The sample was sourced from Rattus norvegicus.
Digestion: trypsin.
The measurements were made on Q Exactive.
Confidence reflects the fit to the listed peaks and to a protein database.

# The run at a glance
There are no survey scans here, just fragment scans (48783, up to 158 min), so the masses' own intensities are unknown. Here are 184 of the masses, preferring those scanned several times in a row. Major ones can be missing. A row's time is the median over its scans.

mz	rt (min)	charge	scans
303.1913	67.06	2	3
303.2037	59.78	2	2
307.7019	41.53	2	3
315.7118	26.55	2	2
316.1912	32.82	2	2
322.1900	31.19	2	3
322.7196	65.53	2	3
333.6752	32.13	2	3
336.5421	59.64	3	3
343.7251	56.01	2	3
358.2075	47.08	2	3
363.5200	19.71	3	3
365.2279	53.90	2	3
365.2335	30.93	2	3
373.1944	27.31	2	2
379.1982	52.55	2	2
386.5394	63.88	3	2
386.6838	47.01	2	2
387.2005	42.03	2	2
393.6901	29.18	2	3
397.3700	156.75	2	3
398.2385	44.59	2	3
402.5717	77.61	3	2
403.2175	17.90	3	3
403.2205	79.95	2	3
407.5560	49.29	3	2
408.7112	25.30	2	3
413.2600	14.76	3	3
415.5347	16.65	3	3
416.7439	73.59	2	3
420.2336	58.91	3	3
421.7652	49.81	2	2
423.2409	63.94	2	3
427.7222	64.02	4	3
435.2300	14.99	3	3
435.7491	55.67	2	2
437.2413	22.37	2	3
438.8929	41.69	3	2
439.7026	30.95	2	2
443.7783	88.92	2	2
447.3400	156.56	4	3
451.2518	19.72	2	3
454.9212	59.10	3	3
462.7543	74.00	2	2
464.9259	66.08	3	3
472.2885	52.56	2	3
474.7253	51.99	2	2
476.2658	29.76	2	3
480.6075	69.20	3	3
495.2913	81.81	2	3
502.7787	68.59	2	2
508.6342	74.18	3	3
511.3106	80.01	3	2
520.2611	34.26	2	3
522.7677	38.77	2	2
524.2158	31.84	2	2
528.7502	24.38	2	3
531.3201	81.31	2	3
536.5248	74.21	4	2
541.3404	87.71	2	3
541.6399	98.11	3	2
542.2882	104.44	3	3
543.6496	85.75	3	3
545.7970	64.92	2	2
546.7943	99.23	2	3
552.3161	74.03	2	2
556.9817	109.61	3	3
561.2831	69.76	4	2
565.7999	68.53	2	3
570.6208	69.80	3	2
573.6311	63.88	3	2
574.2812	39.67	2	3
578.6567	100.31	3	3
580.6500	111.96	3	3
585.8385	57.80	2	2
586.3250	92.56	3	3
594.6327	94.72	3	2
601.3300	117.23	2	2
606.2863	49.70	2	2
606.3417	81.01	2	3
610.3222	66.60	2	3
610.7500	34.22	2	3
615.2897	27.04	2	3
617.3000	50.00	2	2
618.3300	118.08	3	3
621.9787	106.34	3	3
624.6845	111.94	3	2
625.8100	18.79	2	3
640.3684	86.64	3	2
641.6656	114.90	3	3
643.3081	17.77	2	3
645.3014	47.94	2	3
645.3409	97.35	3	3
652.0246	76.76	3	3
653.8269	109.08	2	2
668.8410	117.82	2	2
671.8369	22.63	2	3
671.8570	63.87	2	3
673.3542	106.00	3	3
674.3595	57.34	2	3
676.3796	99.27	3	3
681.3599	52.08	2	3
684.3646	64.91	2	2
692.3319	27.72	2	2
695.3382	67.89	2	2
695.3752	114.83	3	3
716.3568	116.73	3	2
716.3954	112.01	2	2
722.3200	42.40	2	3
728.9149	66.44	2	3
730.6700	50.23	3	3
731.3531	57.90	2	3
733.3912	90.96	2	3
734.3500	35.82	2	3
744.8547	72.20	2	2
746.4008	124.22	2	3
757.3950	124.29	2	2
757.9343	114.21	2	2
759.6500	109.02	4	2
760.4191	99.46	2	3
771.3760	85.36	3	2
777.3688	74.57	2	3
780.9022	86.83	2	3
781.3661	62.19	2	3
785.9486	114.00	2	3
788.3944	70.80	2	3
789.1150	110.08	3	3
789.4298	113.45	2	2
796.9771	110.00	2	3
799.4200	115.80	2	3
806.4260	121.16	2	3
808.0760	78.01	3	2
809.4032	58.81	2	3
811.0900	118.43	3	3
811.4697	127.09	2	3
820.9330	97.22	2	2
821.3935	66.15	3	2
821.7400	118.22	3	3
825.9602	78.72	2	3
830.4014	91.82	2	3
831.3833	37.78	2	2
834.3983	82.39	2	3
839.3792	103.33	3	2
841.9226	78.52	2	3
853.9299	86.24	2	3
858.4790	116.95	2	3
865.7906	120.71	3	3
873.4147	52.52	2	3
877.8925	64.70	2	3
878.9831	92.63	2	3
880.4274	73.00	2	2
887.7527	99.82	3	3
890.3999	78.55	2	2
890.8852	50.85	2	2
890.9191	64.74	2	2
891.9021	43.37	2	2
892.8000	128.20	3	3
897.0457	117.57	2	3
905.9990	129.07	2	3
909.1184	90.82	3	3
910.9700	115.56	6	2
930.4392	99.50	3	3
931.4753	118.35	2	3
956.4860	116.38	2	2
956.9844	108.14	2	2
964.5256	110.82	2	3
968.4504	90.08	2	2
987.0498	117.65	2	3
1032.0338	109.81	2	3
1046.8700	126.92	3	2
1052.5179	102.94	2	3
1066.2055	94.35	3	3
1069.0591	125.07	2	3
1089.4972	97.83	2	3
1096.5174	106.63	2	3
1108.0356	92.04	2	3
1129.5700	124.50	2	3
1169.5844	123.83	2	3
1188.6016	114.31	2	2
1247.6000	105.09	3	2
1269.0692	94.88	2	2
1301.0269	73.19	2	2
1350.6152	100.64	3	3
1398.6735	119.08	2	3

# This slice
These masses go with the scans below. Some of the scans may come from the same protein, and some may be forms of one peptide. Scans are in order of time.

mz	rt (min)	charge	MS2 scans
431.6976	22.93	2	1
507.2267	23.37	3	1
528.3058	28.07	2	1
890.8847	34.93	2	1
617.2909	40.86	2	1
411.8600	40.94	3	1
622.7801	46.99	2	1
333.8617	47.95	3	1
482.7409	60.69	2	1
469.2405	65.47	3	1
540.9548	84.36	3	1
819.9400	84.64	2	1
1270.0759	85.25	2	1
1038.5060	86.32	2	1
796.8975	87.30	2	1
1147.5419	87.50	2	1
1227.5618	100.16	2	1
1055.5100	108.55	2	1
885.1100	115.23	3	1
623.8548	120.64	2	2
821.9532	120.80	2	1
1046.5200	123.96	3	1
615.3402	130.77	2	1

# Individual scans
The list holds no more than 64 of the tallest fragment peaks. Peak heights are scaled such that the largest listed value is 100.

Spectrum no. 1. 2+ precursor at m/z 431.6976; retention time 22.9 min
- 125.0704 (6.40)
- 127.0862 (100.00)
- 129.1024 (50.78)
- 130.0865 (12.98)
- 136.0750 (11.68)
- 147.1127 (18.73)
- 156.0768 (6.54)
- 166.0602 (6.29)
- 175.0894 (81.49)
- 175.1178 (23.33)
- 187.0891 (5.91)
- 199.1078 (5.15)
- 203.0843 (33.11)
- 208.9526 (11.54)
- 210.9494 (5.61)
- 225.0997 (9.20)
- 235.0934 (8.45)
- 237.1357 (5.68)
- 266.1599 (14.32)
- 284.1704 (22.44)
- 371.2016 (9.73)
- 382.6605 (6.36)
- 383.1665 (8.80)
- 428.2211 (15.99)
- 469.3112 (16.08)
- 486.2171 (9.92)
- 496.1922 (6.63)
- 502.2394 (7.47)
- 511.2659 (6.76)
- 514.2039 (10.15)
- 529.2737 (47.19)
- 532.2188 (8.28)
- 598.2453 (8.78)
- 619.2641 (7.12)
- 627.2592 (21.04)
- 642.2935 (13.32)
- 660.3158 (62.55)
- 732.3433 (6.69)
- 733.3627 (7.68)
Match: AMMTGSHK
Confidence: 0.99
Could also be: none
Peak assignments: 129.1024 -> y1-18 | 130.0865 -> y1-17 | 147.1127 -> y1 | 175.0894 -> a2 | 203.0843 -> b2 | 225.0997 -> int. SH | 266.1599 -> y2-18 | 284.1704 -> y2 | 371.2016 -> y3 | 383.1665 -> int. TGSH | 428.2211 -> y4 | 511.2659 -> y5-18 | 529.2737 -> y5 | 642.2935 -> y6-18 | 660.3158 -> y6

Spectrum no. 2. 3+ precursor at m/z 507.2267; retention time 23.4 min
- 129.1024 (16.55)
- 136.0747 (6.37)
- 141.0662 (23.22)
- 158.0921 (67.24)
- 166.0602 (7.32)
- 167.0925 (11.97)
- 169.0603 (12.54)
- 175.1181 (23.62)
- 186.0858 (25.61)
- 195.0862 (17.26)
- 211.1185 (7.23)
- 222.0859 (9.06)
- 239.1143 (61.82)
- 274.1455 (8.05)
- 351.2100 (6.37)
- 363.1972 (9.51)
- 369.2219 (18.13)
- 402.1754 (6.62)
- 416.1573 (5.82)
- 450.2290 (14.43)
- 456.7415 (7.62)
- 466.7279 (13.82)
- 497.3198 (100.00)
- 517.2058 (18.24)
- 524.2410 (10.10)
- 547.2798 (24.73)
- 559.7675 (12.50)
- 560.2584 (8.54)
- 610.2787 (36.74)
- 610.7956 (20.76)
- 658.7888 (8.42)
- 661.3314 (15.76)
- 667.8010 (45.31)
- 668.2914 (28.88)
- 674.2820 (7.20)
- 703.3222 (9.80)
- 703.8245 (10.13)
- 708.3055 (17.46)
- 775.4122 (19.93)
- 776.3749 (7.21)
Match: NADTADRDNPSTSR
Confidence: 0.99
Could also be: none
Peak assignments: 158.0921 -> a2 | 169.0603 -> b2-17 | 175.1181 -> y1 | 186.0858 -> b2 | 274.1455 -> y5^2 | 363.1972 -> y3 | 450.2290 -> y4 | 466.7279 -> y8^2 | 524.2410 -> y9^2 | 547.2798 -> y5 | 559.7675 -> y10^2 | 610.2787 -> y11^2 | 658.7888 -> y12-18^2 | 661.3314 -> y6 | 667.8010 -> y12^2 | 703.3222 -> y13^2 | 703.8245 -> y13^2 M+1

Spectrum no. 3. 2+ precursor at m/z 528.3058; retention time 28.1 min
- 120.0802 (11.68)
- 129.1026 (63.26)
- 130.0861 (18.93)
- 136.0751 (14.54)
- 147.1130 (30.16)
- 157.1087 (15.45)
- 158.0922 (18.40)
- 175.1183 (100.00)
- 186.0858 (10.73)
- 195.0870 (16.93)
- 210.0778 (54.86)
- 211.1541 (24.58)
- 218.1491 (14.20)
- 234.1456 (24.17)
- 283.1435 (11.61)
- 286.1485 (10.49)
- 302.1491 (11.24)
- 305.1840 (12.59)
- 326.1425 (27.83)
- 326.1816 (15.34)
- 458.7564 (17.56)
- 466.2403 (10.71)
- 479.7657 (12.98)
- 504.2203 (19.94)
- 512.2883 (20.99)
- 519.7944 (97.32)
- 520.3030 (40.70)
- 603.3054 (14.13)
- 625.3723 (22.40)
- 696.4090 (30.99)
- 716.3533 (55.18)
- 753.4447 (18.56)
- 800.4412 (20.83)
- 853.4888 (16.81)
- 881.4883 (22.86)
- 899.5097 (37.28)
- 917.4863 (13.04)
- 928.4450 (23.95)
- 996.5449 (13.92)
Match: RVQQLAGQR
Confidence: 0.99
Could also be: none
Peak assignments: 157.1087 -> y1-18 | 158.0922 -> y1-17 | 175.1183 -> y1 | 286.1485 -> y2-17 | 512.2883 -> b4 | 519.7944 -> precursor-17^2 | 625.3723 -> b5 | 696.4090 -> b6 | 753.4447 -> b7 | 800.4412 -> y7 | 881.4883 -> b8 | 899.5097 -> y8

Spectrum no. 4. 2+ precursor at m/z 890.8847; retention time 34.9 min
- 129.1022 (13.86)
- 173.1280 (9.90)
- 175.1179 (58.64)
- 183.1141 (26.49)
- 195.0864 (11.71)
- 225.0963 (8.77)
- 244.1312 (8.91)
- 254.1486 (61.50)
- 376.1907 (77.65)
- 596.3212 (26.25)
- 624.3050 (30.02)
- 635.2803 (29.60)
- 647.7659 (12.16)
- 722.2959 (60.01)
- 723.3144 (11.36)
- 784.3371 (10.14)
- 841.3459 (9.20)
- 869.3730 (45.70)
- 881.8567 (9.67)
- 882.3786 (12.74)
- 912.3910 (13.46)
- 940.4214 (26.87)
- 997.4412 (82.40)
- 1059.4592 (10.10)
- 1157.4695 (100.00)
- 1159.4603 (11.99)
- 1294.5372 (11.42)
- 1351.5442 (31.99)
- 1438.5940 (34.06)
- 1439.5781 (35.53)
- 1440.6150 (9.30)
Match: VTAASGHC(+57.02)GAFSGSDSNR
Confidence: 0.99
Could also be: none
Peak assignments: 173.1280 -> a2 | 175.1179 -> y1 | 183.1141 -> b2-18 | 195.0864 -> int. GH | 254.1486 -> b3-18 | 376.1907 -> y3 | 624.3050 -> b7 | 635.2803 -> y6 | 647.7659 -> y12^2 | 722.2959 -> y7 | 784.3371 -> b8 | 841.3459 -> b9 | 869.3730 -> y8 | 882.3786 -> precursor-17^2 | 912.3910 -> b10 | 940.4214 -> y9 | 997.4412 -> y10 | 1059.4592 -> b11 | 1157.4695 -> y11 | 1294.5372 -> y12 | 1351.5442 -> y13 | 1438.5940 -> y14

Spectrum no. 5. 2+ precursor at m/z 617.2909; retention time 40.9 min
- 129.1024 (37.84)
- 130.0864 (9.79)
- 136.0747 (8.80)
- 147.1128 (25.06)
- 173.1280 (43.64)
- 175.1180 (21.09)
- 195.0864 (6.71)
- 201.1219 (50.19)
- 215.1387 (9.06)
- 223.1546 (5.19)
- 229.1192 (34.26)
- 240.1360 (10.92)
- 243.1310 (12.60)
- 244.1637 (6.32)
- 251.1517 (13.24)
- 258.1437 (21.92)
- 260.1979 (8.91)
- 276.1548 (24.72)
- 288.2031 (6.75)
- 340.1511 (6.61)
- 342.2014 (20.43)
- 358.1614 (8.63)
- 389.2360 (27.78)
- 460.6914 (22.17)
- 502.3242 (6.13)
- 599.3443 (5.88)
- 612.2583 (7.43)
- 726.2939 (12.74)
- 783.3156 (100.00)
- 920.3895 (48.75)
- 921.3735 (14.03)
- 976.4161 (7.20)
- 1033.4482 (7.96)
Match: SLLHGNC(+57.02)YNR
Confidence: 0.99
Could also be: none
Peak assignments: 136.0747 -> Imm-Y | 173.1280 -> a2 | 175.1180 -> y1 | 195.0864 -> int. HG | 201.1219 -> b2 | 460.6914 -> y7^2 | 612.2583 -> y4 | 726.2939 -> y5 | 783.3156 -> y6 | 1033.4482 -> y8

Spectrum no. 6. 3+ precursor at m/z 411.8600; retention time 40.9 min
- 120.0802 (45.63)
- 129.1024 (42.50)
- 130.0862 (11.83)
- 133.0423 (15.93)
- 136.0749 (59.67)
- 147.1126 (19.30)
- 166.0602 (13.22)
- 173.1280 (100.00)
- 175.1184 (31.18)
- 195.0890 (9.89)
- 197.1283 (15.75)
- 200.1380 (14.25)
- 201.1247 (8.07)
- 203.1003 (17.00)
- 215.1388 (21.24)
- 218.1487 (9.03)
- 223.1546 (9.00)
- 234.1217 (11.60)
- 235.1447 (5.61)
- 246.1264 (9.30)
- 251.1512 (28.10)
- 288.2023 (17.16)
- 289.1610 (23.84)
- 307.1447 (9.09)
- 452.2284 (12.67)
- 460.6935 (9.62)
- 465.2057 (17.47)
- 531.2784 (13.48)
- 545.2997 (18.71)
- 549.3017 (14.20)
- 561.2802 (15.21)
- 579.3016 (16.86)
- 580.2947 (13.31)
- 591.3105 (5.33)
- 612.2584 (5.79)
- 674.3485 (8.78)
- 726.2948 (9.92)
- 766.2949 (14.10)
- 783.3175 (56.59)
Same neutral mass as scan 5, in a different charge state and at about the same time. The peaks in common include scan 5's b2, y1, y4, y5, y6 and y7^2.
Match: SLLHGNC(+57.02)YNR
Confidence: 0.99
Could also be: none
Peak assignments: 133.0423 -> Imm-C(cam) | 136.0749 -> Imm-Y | 173.1280 -> a2 | 175.1184 -> y1 | 195.0890 -> int. HG | 201.1247 -> b2 | 223.1546 -> int. LH-28 | 251.1512 -> int. LH | 289.1610 -> y2 | 452.2284 -> y3 | 460.6935 -> y7^2 | 612.2584 -> y4 | 726.2948 -> y5 | 766.2949 -> y6-17 | 783.3175 -> y6

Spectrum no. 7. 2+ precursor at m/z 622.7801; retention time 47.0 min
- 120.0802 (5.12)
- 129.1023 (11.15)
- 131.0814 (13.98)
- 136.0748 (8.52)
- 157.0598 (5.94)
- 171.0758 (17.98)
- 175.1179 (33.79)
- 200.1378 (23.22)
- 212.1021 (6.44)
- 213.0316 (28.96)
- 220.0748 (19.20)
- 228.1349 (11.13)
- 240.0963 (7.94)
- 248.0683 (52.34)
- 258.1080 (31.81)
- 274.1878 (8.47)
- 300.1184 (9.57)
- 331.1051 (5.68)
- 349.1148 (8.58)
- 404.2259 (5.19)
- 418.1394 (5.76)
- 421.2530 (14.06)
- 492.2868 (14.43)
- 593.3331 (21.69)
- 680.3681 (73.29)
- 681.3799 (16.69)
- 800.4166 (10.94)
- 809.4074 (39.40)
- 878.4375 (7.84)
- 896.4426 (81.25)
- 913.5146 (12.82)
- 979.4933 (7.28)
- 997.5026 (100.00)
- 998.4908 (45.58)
Match: SC(+57.02)TSESTAFVR
Confidence: 0.99
Could also be: none
Peak assignments: 120.0802 -> Imm-F | 175.1179 -> y1 | 220.0748 -> a2 | 248.0683 -> b2 | 274.1878 -> y2 | 331.1051 -> b3-18 | 349.1148 -> b3 | 404.2259 -> y3-17 | 418.1394 -> b4-18 | 421.2530 -> y3 | 492.2868 -> y4 | 593.3331 -> y5 | 680.3681 -> y6 | 809.4074 -> y7 | 878.4375 -> y8-18 | 896.4426 -> y8

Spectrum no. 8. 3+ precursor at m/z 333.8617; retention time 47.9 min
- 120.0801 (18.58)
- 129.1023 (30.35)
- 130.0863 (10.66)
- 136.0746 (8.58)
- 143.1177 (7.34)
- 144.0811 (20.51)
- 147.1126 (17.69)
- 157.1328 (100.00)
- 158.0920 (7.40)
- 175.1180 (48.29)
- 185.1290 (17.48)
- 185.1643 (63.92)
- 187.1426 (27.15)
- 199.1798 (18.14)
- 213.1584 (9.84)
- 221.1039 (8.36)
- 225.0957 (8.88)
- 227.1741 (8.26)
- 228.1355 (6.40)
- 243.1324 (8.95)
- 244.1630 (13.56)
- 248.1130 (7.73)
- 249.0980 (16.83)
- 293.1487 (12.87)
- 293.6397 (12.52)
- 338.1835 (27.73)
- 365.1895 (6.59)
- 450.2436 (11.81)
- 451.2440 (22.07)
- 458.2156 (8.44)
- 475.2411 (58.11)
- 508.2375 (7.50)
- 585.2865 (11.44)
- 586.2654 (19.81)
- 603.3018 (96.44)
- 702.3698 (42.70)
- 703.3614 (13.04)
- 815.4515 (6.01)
Match: ALLVQHYR
Confidence: 0.99
Could also be: none
Peak assignments: 136.0746 -> Imm-Y | 157.1328 -> a2 | 158.0920 -> y1-17 | 175.1180 -> y1 | 185.1290 -> b2 | 185.1643 -> int. LV-28 | 199.1798 -> int. LL-28 | 213.1584 -> int. LV | 227.1741 -> int. LL | 228.1355 -> int. VQ | 293.6397 -> y4-17^2 | 338.1835 -> y2 | 458.2156 -> y3-17 | 475.2411 -> y3 | 585.2865 -> y4-18 | 603.3018 -> y4 | 702.3698 -> y5 | 815.4515 -> y6

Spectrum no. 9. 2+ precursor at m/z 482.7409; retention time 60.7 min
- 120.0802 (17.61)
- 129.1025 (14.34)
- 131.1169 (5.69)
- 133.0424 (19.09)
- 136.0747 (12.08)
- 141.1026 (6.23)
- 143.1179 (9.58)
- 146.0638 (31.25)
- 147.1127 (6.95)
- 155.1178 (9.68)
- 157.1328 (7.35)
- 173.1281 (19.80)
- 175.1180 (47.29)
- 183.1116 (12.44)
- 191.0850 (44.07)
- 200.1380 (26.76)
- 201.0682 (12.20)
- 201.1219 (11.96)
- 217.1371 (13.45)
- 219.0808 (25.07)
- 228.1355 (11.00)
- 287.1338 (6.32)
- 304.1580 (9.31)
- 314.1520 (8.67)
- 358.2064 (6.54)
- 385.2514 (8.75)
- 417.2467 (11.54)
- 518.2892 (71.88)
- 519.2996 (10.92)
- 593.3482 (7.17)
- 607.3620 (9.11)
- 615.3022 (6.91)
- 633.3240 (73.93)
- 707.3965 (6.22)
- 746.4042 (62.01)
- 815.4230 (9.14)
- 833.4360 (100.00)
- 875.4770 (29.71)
Match: MSLDTIER
Confidence: 0.99
Could also be: none
Peak assignments: 173.1281 -> int. SL-28 | 175.1180 -> y1 | 183.1116 -> int. SL-18 | 191.0850 -> a2 | 201.0682 -> b2-18 | 201.1219 -> int. SL | 219.0808 -> b2 | 287.1338 -> y2-17 | 304.1580 -> y2 | 314.1520 -> b3-18 | 417.2467 -> y3 | 518.2892 -> y4 | 615.3022 -> y5-18 | 633.3240 -> y5 | 746.4042 -> y6 | 815.4230 -> y7-18 | 833.4360 -> y7

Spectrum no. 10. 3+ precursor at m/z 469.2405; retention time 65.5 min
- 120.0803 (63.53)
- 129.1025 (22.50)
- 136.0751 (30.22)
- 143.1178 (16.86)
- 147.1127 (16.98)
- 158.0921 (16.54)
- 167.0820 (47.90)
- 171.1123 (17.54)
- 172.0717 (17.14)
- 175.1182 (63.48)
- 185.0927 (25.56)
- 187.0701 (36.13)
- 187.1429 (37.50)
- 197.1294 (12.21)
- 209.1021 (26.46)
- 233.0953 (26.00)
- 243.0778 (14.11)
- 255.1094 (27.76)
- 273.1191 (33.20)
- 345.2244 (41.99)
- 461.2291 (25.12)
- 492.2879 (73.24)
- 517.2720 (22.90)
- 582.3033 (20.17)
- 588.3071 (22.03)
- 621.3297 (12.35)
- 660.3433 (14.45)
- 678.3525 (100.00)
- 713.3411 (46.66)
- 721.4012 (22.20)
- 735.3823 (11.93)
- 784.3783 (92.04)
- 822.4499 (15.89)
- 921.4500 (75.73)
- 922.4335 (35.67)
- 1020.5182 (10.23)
Match: LGNTVHAMIMYR
Confidence: 0.99
Could also be: none
Peak assignments: 136.0751 -> Imm-Y | 143.1178 -> a2 | 158.0921 -> y1-17 | 171.1123 -> b2 | 175.1182 -> y1 | 255.1094 -> int. GNT-18 | 273.1191 -> int. GNT | 461.2291 -> y7^2 | 582.3033 -> y4 | 713.3411 -> y5 | 784.3783 -> y6 | 921.4500 -> y7 | 1020.5182 -> y8

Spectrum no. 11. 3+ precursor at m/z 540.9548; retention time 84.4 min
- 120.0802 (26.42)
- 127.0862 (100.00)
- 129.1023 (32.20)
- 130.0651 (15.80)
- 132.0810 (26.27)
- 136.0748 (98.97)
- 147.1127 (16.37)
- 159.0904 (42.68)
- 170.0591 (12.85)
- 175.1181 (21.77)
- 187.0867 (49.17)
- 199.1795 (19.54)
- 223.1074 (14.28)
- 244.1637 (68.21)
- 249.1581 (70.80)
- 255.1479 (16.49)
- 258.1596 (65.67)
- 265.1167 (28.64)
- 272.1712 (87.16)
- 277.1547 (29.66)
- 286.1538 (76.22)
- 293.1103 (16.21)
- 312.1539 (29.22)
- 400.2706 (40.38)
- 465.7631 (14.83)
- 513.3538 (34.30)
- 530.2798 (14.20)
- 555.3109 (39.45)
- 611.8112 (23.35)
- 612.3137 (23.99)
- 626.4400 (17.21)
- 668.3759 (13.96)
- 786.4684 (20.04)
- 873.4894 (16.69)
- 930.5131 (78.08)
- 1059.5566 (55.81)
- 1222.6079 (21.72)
Match: VWLYEGSC(+57.02)LLKPR
Confidence: 0.99
Could also be: none
Peak assignments: 136.0748 -> Imm-Y | 159.0904 -> Imm-W | 175.1181 -> y1 | 249.1581 -> int. LY-28 | 255.1479 -> y2-17 | 258.1596 -> a2 | 265.1167 -> int. YE-28 | 272.1712 -> y2 | 277.1547 -> int. LY | 286.1538 -> b2 | 293.1103 -> int. YE | 400.2706 -> y3 | 465.7631 -> y8^2 | 513.3538 -> y4 | 530.2798 -> y9^2 | 611.8112 -> y10^2 | 612.3137 -> y10^2 M+1 | 626.4400 -> y5 | 786.4684 -> y6 | 873.4894 -> y7 | 930.5131 -> y8 | 1059.5566 -> y9 | 1222.6079 -> y10

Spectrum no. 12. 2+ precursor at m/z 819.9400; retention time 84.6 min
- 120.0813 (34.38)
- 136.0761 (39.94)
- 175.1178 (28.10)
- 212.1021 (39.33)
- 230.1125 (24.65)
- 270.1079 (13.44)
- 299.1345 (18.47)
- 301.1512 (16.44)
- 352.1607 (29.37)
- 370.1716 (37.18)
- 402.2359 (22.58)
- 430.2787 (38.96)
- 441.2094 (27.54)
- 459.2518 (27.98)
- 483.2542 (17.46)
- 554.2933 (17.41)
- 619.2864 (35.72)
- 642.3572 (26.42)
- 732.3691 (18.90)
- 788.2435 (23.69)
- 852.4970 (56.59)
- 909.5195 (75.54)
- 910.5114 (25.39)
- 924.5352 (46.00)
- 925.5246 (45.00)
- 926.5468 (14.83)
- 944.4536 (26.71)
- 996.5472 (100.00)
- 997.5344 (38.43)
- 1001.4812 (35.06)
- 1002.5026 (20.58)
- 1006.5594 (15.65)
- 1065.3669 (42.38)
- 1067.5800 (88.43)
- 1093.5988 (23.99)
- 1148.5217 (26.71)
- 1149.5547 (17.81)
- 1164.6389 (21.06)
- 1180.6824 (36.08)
Match: ASAASALASGPLPDLAAR
Confidence: 0.99
Could also be: none
Peak assignments: 175.1178 -> y1 | 212.1021 -> b3-18 | 230.1125 -> b3 | 301.1512 -> b4 | 370.1716 -> b5-18 | 430.2787 -> y4 | 441.2094 -> b6-18 | 554.2933 -> b7-18 | 642.3572 -> y6 | 852.4970 -> y8 | 909.5195 -> y9 | 996.5472 -> y10 | 997.5344 -> b12 | 1067.5800 -> y11 | 1180.6824 -> y12
Likely co-fragmented peptide: DM(+15.99)HGDSEYNIMFGPDIC(+57.02)GPGTK, 3+, precursor 819.67. Ions: 402.2359 -> y4 | 619.2864 -> y6 | 732.3691 -> y7 | 944.4536 -> y9 | 1065.3669 -> b9

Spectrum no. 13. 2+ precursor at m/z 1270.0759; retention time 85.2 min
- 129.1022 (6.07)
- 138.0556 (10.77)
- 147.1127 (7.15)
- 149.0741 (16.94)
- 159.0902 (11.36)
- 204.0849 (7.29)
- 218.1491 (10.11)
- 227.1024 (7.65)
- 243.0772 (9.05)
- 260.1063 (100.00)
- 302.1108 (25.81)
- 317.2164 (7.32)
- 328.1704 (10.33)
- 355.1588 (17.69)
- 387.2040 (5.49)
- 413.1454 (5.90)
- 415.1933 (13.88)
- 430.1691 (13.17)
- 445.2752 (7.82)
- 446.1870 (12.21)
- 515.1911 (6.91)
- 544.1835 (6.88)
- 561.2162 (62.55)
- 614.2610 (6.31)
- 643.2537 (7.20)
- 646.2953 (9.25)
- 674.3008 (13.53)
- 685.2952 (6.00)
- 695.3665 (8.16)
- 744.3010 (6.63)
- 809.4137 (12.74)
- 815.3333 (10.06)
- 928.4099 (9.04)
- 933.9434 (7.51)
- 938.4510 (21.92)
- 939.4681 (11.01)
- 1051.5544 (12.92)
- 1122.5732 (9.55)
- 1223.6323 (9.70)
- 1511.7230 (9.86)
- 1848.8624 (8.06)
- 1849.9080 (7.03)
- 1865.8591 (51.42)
Match: MQWDIPEQC(+57.02)QTAIENSYQVAK
Confidence: 0.99
Could also be: none
Peak assignments: 129.1022 -> y1-18 | 147.1127 -> y1 | 159.0902 -> Imm-W | 218.1491 -> y2 | 227.1024 -> int. PE | 243.0772 -> b2-17 | 260.1063 -> b2 | 302.1108 -> int. WD | 317.2164 -> y3 | 355.1588 -> int. PEQ | 430.1691 -> int. QWD | 445.2752 -> y4 | 446.1870 -> b3 | 515.1911 -> int. PEQC(+57.02) | 544.1835 -> b4-17 | 561.2162 -> b4 | 643.2537 -> int. PEQC(+57.02)Q | 674.3008 -> b5 | 695.3665 -> y6 | 744.3010 -> int. PEQC(+57.02)QT | 809.4137 -> y7 | 938.4510 -> y8 | 1051.5544 -> y9 | 1122.5732 -> y10 | 1223.6323 -> y11 | 1511.7230 -> y13 | 1848.8624 -> y16-17 | 1865.8591 -> y16

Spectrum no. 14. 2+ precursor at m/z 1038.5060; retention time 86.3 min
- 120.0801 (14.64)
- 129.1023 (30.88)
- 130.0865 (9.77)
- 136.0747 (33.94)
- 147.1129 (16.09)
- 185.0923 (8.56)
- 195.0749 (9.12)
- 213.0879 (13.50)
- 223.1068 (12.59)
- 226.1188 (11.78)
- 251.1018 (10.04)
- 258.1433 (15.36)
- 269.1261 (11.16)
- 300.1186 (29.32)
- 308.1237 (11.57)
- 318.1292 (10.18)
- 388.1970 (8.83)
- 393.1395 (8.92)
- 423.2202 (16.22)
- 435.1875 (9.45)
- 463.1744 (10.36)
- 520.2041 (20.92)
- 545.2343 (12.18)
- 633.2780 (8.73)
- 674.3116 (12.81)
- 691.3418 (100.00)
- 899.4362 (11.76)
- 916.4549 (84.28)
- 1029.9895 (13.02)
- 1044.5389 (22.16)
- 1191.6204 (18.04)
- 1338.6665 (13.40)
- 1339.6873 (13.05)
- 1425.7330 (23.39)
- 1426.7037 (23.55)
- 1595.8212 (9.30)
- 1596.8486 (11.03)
Match: ETSYGLSFFKPQPGNFEK
Confidence: 0.99
Could also be: none
Peak assignments: 120.0801 -> Imm-F | 129.1023 -> y1-18 | 130.0865 -> y1-17 | 136.0747 -> Imm-Y | 147.1129 -> y1 | 213.0879 -> b2-18 | 223.1068 -> int. SY-28 | 226.1188 -> int. PQ | 251.1018 -> int. SY | 258.1433 -> y2-18 | 269.1261 -> int. PGN | 300.1186 -> b3-18 | 308.1237 -> int. SYG | 318.1292 -> b3 | 423.2202 -> y3 | 463.1744 -> b4-18 | 520.2041 -> b5-18 | 545.2343 -> int. PGNFE | 633.2780 -> b6-18 | 674.3116 -> y6-17 | 691.3418 -> y6 | 899.4362 -> y8-17 | 916.4549 -> y8 | 1029.9895 -> precursor-17^2 | 1044.5389 -> y9 | 1191.6204 -> y10 | 1338.6665 -> y11 | 1425.7330 -> y12 | 1595.8212 -> y14

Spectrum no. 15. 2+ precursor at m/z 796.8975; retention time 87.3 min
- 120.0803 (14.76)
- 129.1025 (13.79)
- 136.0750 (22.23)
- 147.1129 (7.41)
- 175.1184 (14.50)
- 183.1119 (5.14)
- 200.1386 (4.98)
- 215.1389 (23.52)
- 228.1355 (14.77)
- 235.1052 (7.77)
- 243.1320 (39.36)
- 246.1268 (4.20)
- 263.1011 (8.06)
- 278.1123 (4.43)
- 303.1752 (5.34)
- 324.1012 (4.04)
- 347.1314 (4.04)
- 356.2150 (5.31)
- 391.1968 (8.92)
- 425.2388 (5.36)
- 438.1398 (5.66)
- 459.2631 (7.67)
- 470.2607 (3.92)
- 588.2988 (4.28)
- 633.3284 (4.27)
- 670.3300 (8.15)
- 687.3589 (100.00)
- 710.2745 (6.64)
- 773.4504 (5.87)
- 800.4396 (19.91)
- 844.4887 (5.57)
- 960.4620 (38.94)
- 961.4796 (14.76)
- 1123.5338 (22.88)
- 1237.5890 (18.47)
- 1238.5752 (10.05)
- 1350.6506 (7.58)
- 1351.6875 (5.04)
Match: LELNYC(+57.02)IPMGVQR
Confidence: 0.99
Could also be: none
Peak assignments: 136.0750 -> Imm-Y | 175.1184 -> y1 | 215.1389 -> a2 | 243.1320 -> b2 | 278.1123 -> int. NY | 303.1752 -> y2 | 324.1012 -> int. YC(+57.02) | 356.2150 -> b3 | 391.1968 -> int. LNY | 438.1398 -> int. NYC(+57.02) | 459.2631 -> y4 | 470.2607 -> b4 | 633.3284 -> b5 | 670.3300 -> y6-17 | 687.3589 -> y6 | 800.4396 -> y7 | 960.4620 -> y8 | 1123.5338 -> y9 | 1237.5890 -> y10 | 1350.6506 -> y11

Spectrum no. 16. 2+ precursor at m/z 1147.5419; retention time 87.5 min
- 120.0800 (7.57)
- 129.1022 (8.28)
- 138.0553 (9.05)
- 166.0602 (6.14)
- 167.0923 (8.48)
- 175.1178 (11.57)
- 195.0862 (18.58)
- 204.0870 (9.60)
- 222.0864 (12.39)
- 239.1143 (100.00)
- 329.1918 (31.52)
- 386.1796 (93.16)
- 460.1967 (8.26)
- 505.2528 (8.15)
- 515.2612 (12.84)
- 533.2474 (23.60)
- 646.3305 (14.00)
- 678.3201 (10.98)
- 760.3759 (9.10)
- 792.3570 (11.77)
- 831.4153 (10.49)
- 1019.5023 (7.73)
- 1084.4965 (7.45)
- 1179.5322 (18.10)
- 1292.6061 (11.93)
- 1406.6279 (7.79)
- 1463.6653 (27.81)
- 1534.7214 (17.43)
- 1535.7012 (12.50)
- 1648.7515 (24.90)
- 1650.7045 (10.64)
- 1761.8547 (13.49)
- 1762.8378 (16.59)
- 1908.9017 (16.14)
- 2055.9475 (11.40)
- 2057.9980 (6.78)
Match: THFFLNAGNLC(+57.02)NLNYGEGPR
Confidence: 0.99
Could also be: none
Peak assignments: 120.0800 -> Imm-F | 175.1178 -> y1 | 239.1143 -> b2 | 329.1918 -> y3 | 386.1796 -> b3 | 505.2528 -> a4 | 515.2612 -> y5 | 533.2474 -> b4 | 646.3305 -> b5 | 678.3201 -> y6 | 760.3759 -> b6 | 792.3570 -> y7 | 831.4153 -> b7 | 1019.5023 -> y9 | 1179.5322 -> y10 | 1292.6061 -> y11 | 1406.6279 -> y12 | 1463.6653 -> y13 | 1534.7214 -> y14 | 1648.7515 -> y15 | 1761.8547 -> y16 | 1908.9017 -> y17 | 2055.9475 -> y18

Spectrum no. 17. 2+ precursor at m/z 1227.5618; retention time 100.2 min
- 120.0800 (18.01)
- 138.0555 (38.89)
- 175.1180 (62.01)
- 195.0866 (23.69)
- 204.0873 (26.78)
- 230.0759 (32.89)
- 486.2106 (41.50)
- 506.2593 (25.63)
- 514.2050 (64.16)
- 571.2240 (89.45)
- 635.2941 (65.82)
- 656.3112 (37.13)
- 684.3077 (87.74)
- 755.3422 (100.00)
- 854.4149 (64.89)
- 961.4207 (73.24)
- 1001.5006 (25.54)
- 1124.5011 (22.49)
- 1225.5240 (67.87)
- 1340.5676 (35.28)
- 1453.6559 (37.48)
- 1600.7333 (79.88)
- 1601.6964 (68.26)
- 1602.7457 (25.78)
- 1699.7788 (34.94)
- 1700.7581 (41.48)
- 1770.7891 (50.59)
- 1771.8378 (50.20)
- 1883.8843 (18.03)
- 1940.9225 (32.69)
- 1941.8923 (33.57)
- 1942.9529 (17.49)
Match: DNFHGLAVFLDTYPNDETTER
Confidence: 0.99
Could also be: none
Peak assignments: 120.0800 -> Imm-F | 175.1180 -> y1 | 195.0866 -> int. HG | 230.0759 -> b2 | 486.2106 -> a4 | 506.2593 -> y4 | 514.2050 -> b4 | 571.2240 -> b5 | 635.2941 -> y5 | 656.3112 -> a6 | 684.3077 -> b6 | 755.3422 -> b7 | 854.4149 -> b8 | 961.4207 -> y8 | 1001.5006 -> b9 | 1124.5011 -> y9 | 1225.5240 -> y10 | 1340.5676 -> y11 | 1453.6559 -> y12 | 1600.7333 -> y13 | 1699.7788 -> y14 | 1770.7891 -> y15 | 1883.8843 -> y16 | 1940.9225 -> y17

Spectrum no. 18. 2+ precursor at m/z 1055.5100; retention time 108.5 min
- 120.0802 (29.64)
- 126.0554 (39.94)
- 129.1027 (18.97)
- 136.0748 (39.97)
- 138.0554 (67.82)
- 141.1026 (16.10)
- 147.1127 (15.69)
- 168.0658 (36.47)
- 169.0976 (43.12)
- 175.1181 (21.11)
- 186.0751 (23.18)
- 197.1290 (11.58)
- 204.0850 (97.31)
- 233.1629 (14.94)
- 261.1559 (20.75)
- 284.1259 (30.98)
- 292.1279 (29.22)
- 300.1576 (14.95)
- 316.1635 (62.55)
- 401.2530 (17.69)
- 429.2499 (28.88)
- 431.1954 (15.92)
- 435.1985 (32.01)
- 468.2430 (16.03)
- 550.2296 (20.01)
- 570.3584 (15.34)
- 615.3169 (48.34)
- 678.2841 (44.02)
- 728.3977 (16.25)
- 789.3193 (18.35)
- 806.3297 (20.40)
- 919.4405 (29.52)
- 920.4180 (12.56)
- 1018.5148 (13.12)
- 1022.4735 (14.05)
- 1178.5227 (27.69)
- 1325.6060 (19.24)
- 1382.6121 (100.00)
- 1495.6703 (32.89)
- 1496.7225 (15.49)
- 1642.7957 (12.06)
Match: LADPAFIGFC(+57.02)VLQGADC(+57.02)GAK
Confidence: 0.99
Could also be: none
Peak assignments: 120.0802 -> Imm-F | 129.1027 -> y1-18 | 147.1127 -> y1 | 284.1259 -> int. ADP | 300.1576 -> b3 | 316.1635 -> int. PAF | 429.2499 -> int. PAFI | 431.1954 -> int. DPAF | 435.1985 -> y4 | 468.2430 -> b5 | 550.2296 -> y5 | 615.3169 -> b6 | 678.2841 -> y7 | 728.3977 -> b7 | 789.3193 -> y8-17 | 919.4405 -> y9 | 1018.5148 -> y10 | 1178.5227 -> y11 | 1325.6060 -> y12 | 1382.6121 -> y13 | 1642.7957 -> y15

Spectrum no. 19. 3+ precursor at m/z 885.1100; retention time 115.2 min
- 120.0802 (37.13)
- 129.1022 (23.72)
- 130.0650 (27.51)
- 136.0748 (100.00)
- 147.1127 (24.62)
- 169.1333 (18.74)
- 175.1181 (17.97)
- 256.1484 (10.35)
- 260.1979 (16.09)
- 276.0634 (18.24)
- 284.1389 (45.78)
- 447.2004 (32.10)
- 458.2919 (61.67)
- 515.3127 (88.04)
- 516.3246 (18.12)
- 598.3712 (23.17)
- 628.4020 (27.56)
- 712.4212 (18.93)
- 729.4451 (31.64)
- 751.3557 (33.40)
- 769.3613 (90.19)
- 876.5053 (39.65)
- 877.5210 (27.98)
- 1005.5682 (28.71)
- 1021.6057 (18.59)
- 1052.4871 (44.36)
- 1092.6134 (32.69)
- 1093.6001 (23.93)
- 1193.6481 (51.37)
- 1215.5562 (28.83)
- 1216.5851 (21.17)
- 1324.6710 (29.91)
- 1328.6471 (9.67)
Match: LGTHC(+57.02)TVPWYIMTSEFTLGPTIK at M+1
Confidence: 0.99
Could also be: none
Peak assignments: 120.0802 -> Imm-F | 129.1022 -> y1-18 | 136.0748 -> Imm-Y | 147.1127 -> y1 | 260.1979 -> y2 | 284.1389 -> int. PW | 447.2004 -> int. PWY | 458.2919 -> y4 | 515.3127 -> y5 | 628.4020 -> y6 | 712.4212 -> y7-17 | 729.4451 -> y7 | 751.3557 -> b7-18 | 769.3613 -> b7 | 876.5053 -> y8 | 1005.5682 -> y9 | 1052.4871 -> b9 | 1092.6134 -> y10 | 1193.6481 -> y11 | 1215.5562 -> b10 | 1324.6710 -> y12 | 1328.6471 -> b11

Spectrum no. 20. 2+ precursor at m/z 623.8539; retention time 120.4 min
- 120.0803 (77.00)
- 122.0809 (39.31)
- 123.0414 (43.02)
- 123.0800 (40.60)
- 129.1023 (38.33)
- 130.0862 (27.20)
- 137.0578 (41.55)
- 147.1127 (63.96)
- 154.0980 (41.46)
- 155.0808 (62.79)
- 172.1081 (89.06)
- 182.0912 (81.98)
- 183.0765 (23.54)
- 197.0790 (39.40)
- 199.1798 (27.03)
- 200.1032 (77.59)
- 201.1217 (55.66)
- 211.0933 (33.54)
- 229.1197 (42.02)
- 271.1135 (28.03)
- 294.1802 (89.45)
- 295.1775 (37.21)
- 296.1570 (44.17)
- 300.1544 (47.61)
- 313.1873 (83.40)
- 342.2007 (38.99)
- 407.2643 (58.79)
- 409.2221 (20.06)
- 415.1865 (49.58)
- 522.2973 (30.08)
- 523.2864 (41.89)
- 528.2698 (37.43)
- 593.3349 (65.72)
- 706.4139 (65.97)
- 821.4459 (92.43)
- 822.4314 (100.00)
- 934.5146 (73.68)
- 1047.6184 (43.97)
Match: QALLDIADLFK
Confidence: 0.99
Could also be: none
Peak assignments: 120.0803 -> Imm-F | 129.1023 -> y1-18 | 130.0862 -> y1-17 | 147.1127 -> y1 | 172.1081 -> a2 | 182.0912 -> b2-18 | 183.0765 -> b2-17 | 200.1032 -> b2 | 201.1217 -> int. LD-28 | 229.1197 -> int. LD | 294.1802 -> y2 | 295.1775 -> b3-18 | 296.1570 -> b3-17 | 300.1544 -> int. DIA | 313.1873 -> b3 | 342.2007 -> int. LLD | 407.2643 -> y3 | 522.2973 -> y4 | 523.2864 -> b5-18 | 593.3349 -> y5 | 706.4139 -> y6 | 821.4459 -> y7 | 822.4314 -> b8-18 | 934.5146 -> y8 | 1047.6184 -> y9

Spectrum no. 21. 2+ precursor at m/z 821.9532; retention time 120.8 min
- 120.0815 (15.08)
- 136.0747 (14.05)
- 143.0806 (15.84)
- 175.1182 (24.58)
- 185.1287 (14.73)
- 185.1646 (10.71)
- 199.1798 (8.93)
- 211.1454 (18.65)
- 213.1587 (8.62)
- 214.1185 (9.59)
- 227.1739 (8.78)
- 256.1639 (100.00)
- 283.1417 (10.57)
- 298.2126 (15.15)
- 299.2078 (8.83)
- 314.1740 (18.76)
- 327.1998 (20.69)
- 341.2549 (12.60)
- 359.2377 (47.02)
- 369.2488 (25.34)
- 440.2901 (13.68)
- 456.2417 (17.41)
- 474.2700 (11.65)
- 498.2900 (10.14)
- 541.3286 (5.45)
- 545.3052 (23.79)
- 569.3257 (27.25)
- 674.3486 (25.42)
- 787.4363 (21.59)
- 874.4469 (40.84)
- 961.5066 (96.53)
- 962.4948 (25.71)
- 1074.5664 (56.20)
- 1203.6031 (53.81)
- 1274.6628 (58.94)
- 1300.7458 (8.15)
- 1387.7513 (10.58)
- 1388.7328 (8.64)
Match: AALLAELSSLEADALR
Confidence: 0.99
Could also be: none
Peak assignments: 143.0806 -> b2 | 175.1182 -> y1 | 185.1287 -> int. AL | 199.1798 -> int. LL-28 | 227.1739 -> int. LL | 256.1639 -> b3 | 298.2126 -> int. ALL | 341.2549 -> a4 | 359.2377 -> y3 | 369.2488 -> b4 | 440.2901 -> b5 | 474.2700 -> y4 | 545.3052 -> y5 | 569.3257 -> b6 | 674.3486 -> y6 | 787.4363 -> y7 | 874.4469 -> y8 | 961.5066 -> y9 | 1074.5664 -> y10 | 1203.6031 -> y11 | 1274.6628 -> y12 | 1387.7513 -> y13

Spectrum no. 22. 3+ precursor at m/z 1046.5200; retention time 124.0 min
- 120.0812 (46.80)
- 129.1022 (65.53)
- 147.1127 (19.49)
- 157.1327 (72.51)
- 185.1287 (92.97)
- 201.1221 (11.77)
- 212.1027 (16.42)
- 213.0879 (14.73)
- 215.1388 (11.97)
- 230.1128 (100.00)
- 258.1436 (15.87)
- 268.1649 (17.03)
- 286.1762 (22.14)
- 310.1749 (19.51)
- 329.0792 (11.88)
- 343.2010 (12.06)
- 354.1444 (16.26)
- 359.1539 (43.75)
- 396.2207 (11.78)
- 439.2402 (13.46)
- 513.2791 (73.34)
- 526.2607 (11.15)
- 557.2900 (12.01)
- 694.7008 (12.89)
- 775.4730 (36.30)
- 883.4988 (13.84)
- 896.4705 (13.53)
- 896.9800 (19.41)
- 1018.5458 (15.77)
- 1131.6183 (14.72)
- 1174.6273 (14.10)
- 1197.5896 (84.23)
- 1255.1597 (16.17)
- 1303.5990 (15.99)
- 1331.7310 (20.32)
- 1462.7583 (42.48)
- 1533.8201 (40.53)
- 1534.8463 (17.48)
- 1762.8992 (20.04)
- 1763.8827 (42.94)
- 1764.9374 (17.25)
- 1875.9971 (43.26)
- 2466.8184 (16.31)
Match: no peptide assigned

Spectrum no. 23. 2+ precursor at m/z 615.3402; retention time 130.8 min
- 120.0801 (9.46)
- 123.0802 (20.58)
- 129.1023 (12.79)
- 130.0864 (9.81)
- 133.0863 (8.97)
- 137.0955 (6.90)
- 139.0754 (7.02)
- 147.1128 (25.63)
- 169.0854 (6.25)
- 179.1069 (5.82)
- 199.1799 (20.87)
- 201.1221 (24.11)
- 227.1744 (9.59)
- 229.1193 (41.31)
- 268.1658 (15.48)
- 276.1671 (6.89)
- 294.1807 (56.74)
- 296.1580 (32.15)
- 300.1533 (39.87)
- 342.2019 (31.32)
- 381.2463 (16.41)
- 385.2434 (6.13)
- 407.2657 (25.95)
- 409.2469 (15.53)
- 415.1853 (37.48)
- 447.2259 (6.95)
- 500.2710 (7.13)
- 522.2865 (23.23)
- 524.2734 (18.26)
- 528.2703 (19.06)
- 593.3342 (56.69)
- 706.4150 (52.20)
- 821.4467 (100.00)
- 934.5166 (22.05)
Against scan 20, this peptide measures about 17.03 Da lighter. Recurring here: scan 20's y1, y2, y3, y4, y5, y6, y7 and y8. Moved by the same mass: scan 20's b3 to 296.1580.
Match: (-17.03)-QALLDIADLFK
Confidence: 0.99
Could also be: none
Peak assignments: 120.0801 -> Imm-F | 129.1023 -> y1-18 | 130.0864 -> y1-17 | 147.1128 -> y1 | 199.1799 -> int. LL-28 | 201.1221 -> int. LD-28 | 227.1744 -> int. LL | 229.1193 -> int. LD | 268.1658 -> a3 | 294.1807 -> y2 | 296.1580 -> b3 | 300.1533 -> int. DIA | 342.2019 -> int. LLD | 407.2657 -> y3 | 409.2469 -> b4 | 415.1853 -> int. DIAD | 447.2259 -> int. ADLF | 522.2865 -> y4 | 524.2734 -> b5 | 593.3342 -> y5 | 706.4150 -> y6 | 821.4467 -> y7 | 934.5166 -> y8

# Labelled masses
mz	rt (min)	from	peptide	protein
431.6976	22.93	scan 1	AMMTGSHK	Cpt1b
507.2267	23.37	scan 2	NADTADRDNPSTSR	Uap1l1
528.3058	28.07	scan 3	RVQQLAGQR	Uap1l1
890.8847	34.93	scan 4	VTAASGHC(+57.02)GAFSGSDSNR	Fam120a
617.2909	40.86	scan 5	SLLHGNC(+57.02)YNR	Cpt1b
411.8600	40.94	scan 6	SLLHGNC(+57.02)YNR	Cpt1b
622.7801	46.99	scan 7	SC(+57.02)TSESTAFVR	Cpt1b
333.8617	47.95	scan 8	ALLVQHYR	Uap1l1
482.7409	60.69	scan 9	MSLDTIER	Cpt1b
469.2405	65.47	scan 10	LGNTVHAMIMYR	Cpt1b
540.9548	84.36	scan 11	VWLYEGSC(+57.02)LLKPR	Cpt1b
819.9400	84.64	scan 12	ASAASALASGPLPDLAAR	Uap1l1
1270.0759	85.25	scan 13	MQWDIPEQC(+57.02)QTAIENSYQVAK	Cpt1b
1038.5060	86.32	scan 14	ETSYGLSFFKPQPGNFEK	Samm50
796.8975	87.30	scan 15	LELNYC(+57.02)IPMGVQR	Samm50
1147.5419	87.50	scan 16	THFFLNAGNLC(+57.02)NLNYGEGPR	Samm50
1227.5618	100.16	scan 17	DNFHGLAVFLDTYPNDETTER	Lman2
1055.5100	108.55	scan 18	LADPAFIGFC(+57.02)VLQGADC(+57.02)GAK	Uap1l1
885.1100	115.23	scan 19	LGTHC(+57.02)TVPWYIMTSEFTLGPTIK at M+1	Uap1l1
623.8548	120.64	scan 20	QALLDIADLFK	Cpt1b
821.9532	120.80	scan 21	AALLAELSSLEADALR	Uap1l1
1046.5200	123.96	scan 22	unknown	-
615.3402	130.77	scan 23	(-17.03)-QALLDIADLFK	Cpt1b

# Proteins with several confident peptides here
- Scans 1, 5, 6, 7, 9, 10, 11, 13, 20 and 23: 8 peptides of Carnitine O-palmitoyltransferase 1, muscle isoform (Cpt1b, Q63704). These scans cover residues 274-285, 346-358, 407-414, 442-451, 518-538, 607-625 and 756-766 of its 772 residues.
- Scans 2, 3, 8, 12, 18, 19 and 21: 7 peptides of UDP-N-acetylhexosamine pyrophosphorylase-like protein 1 (Uap1l1, B5DEH4). These scans cover residues 32-47, 53-70, 148-179, 262-281, 411-424 and 426-433 of its 507 residues.
- Scans 14, 15 and 16: 3 peptides of Sorting and assembly machinery component 50 homolog (Samm50, Q6AXV4). These scans cover residues 169-186, 393-412 and 440-452 of its 469 residues.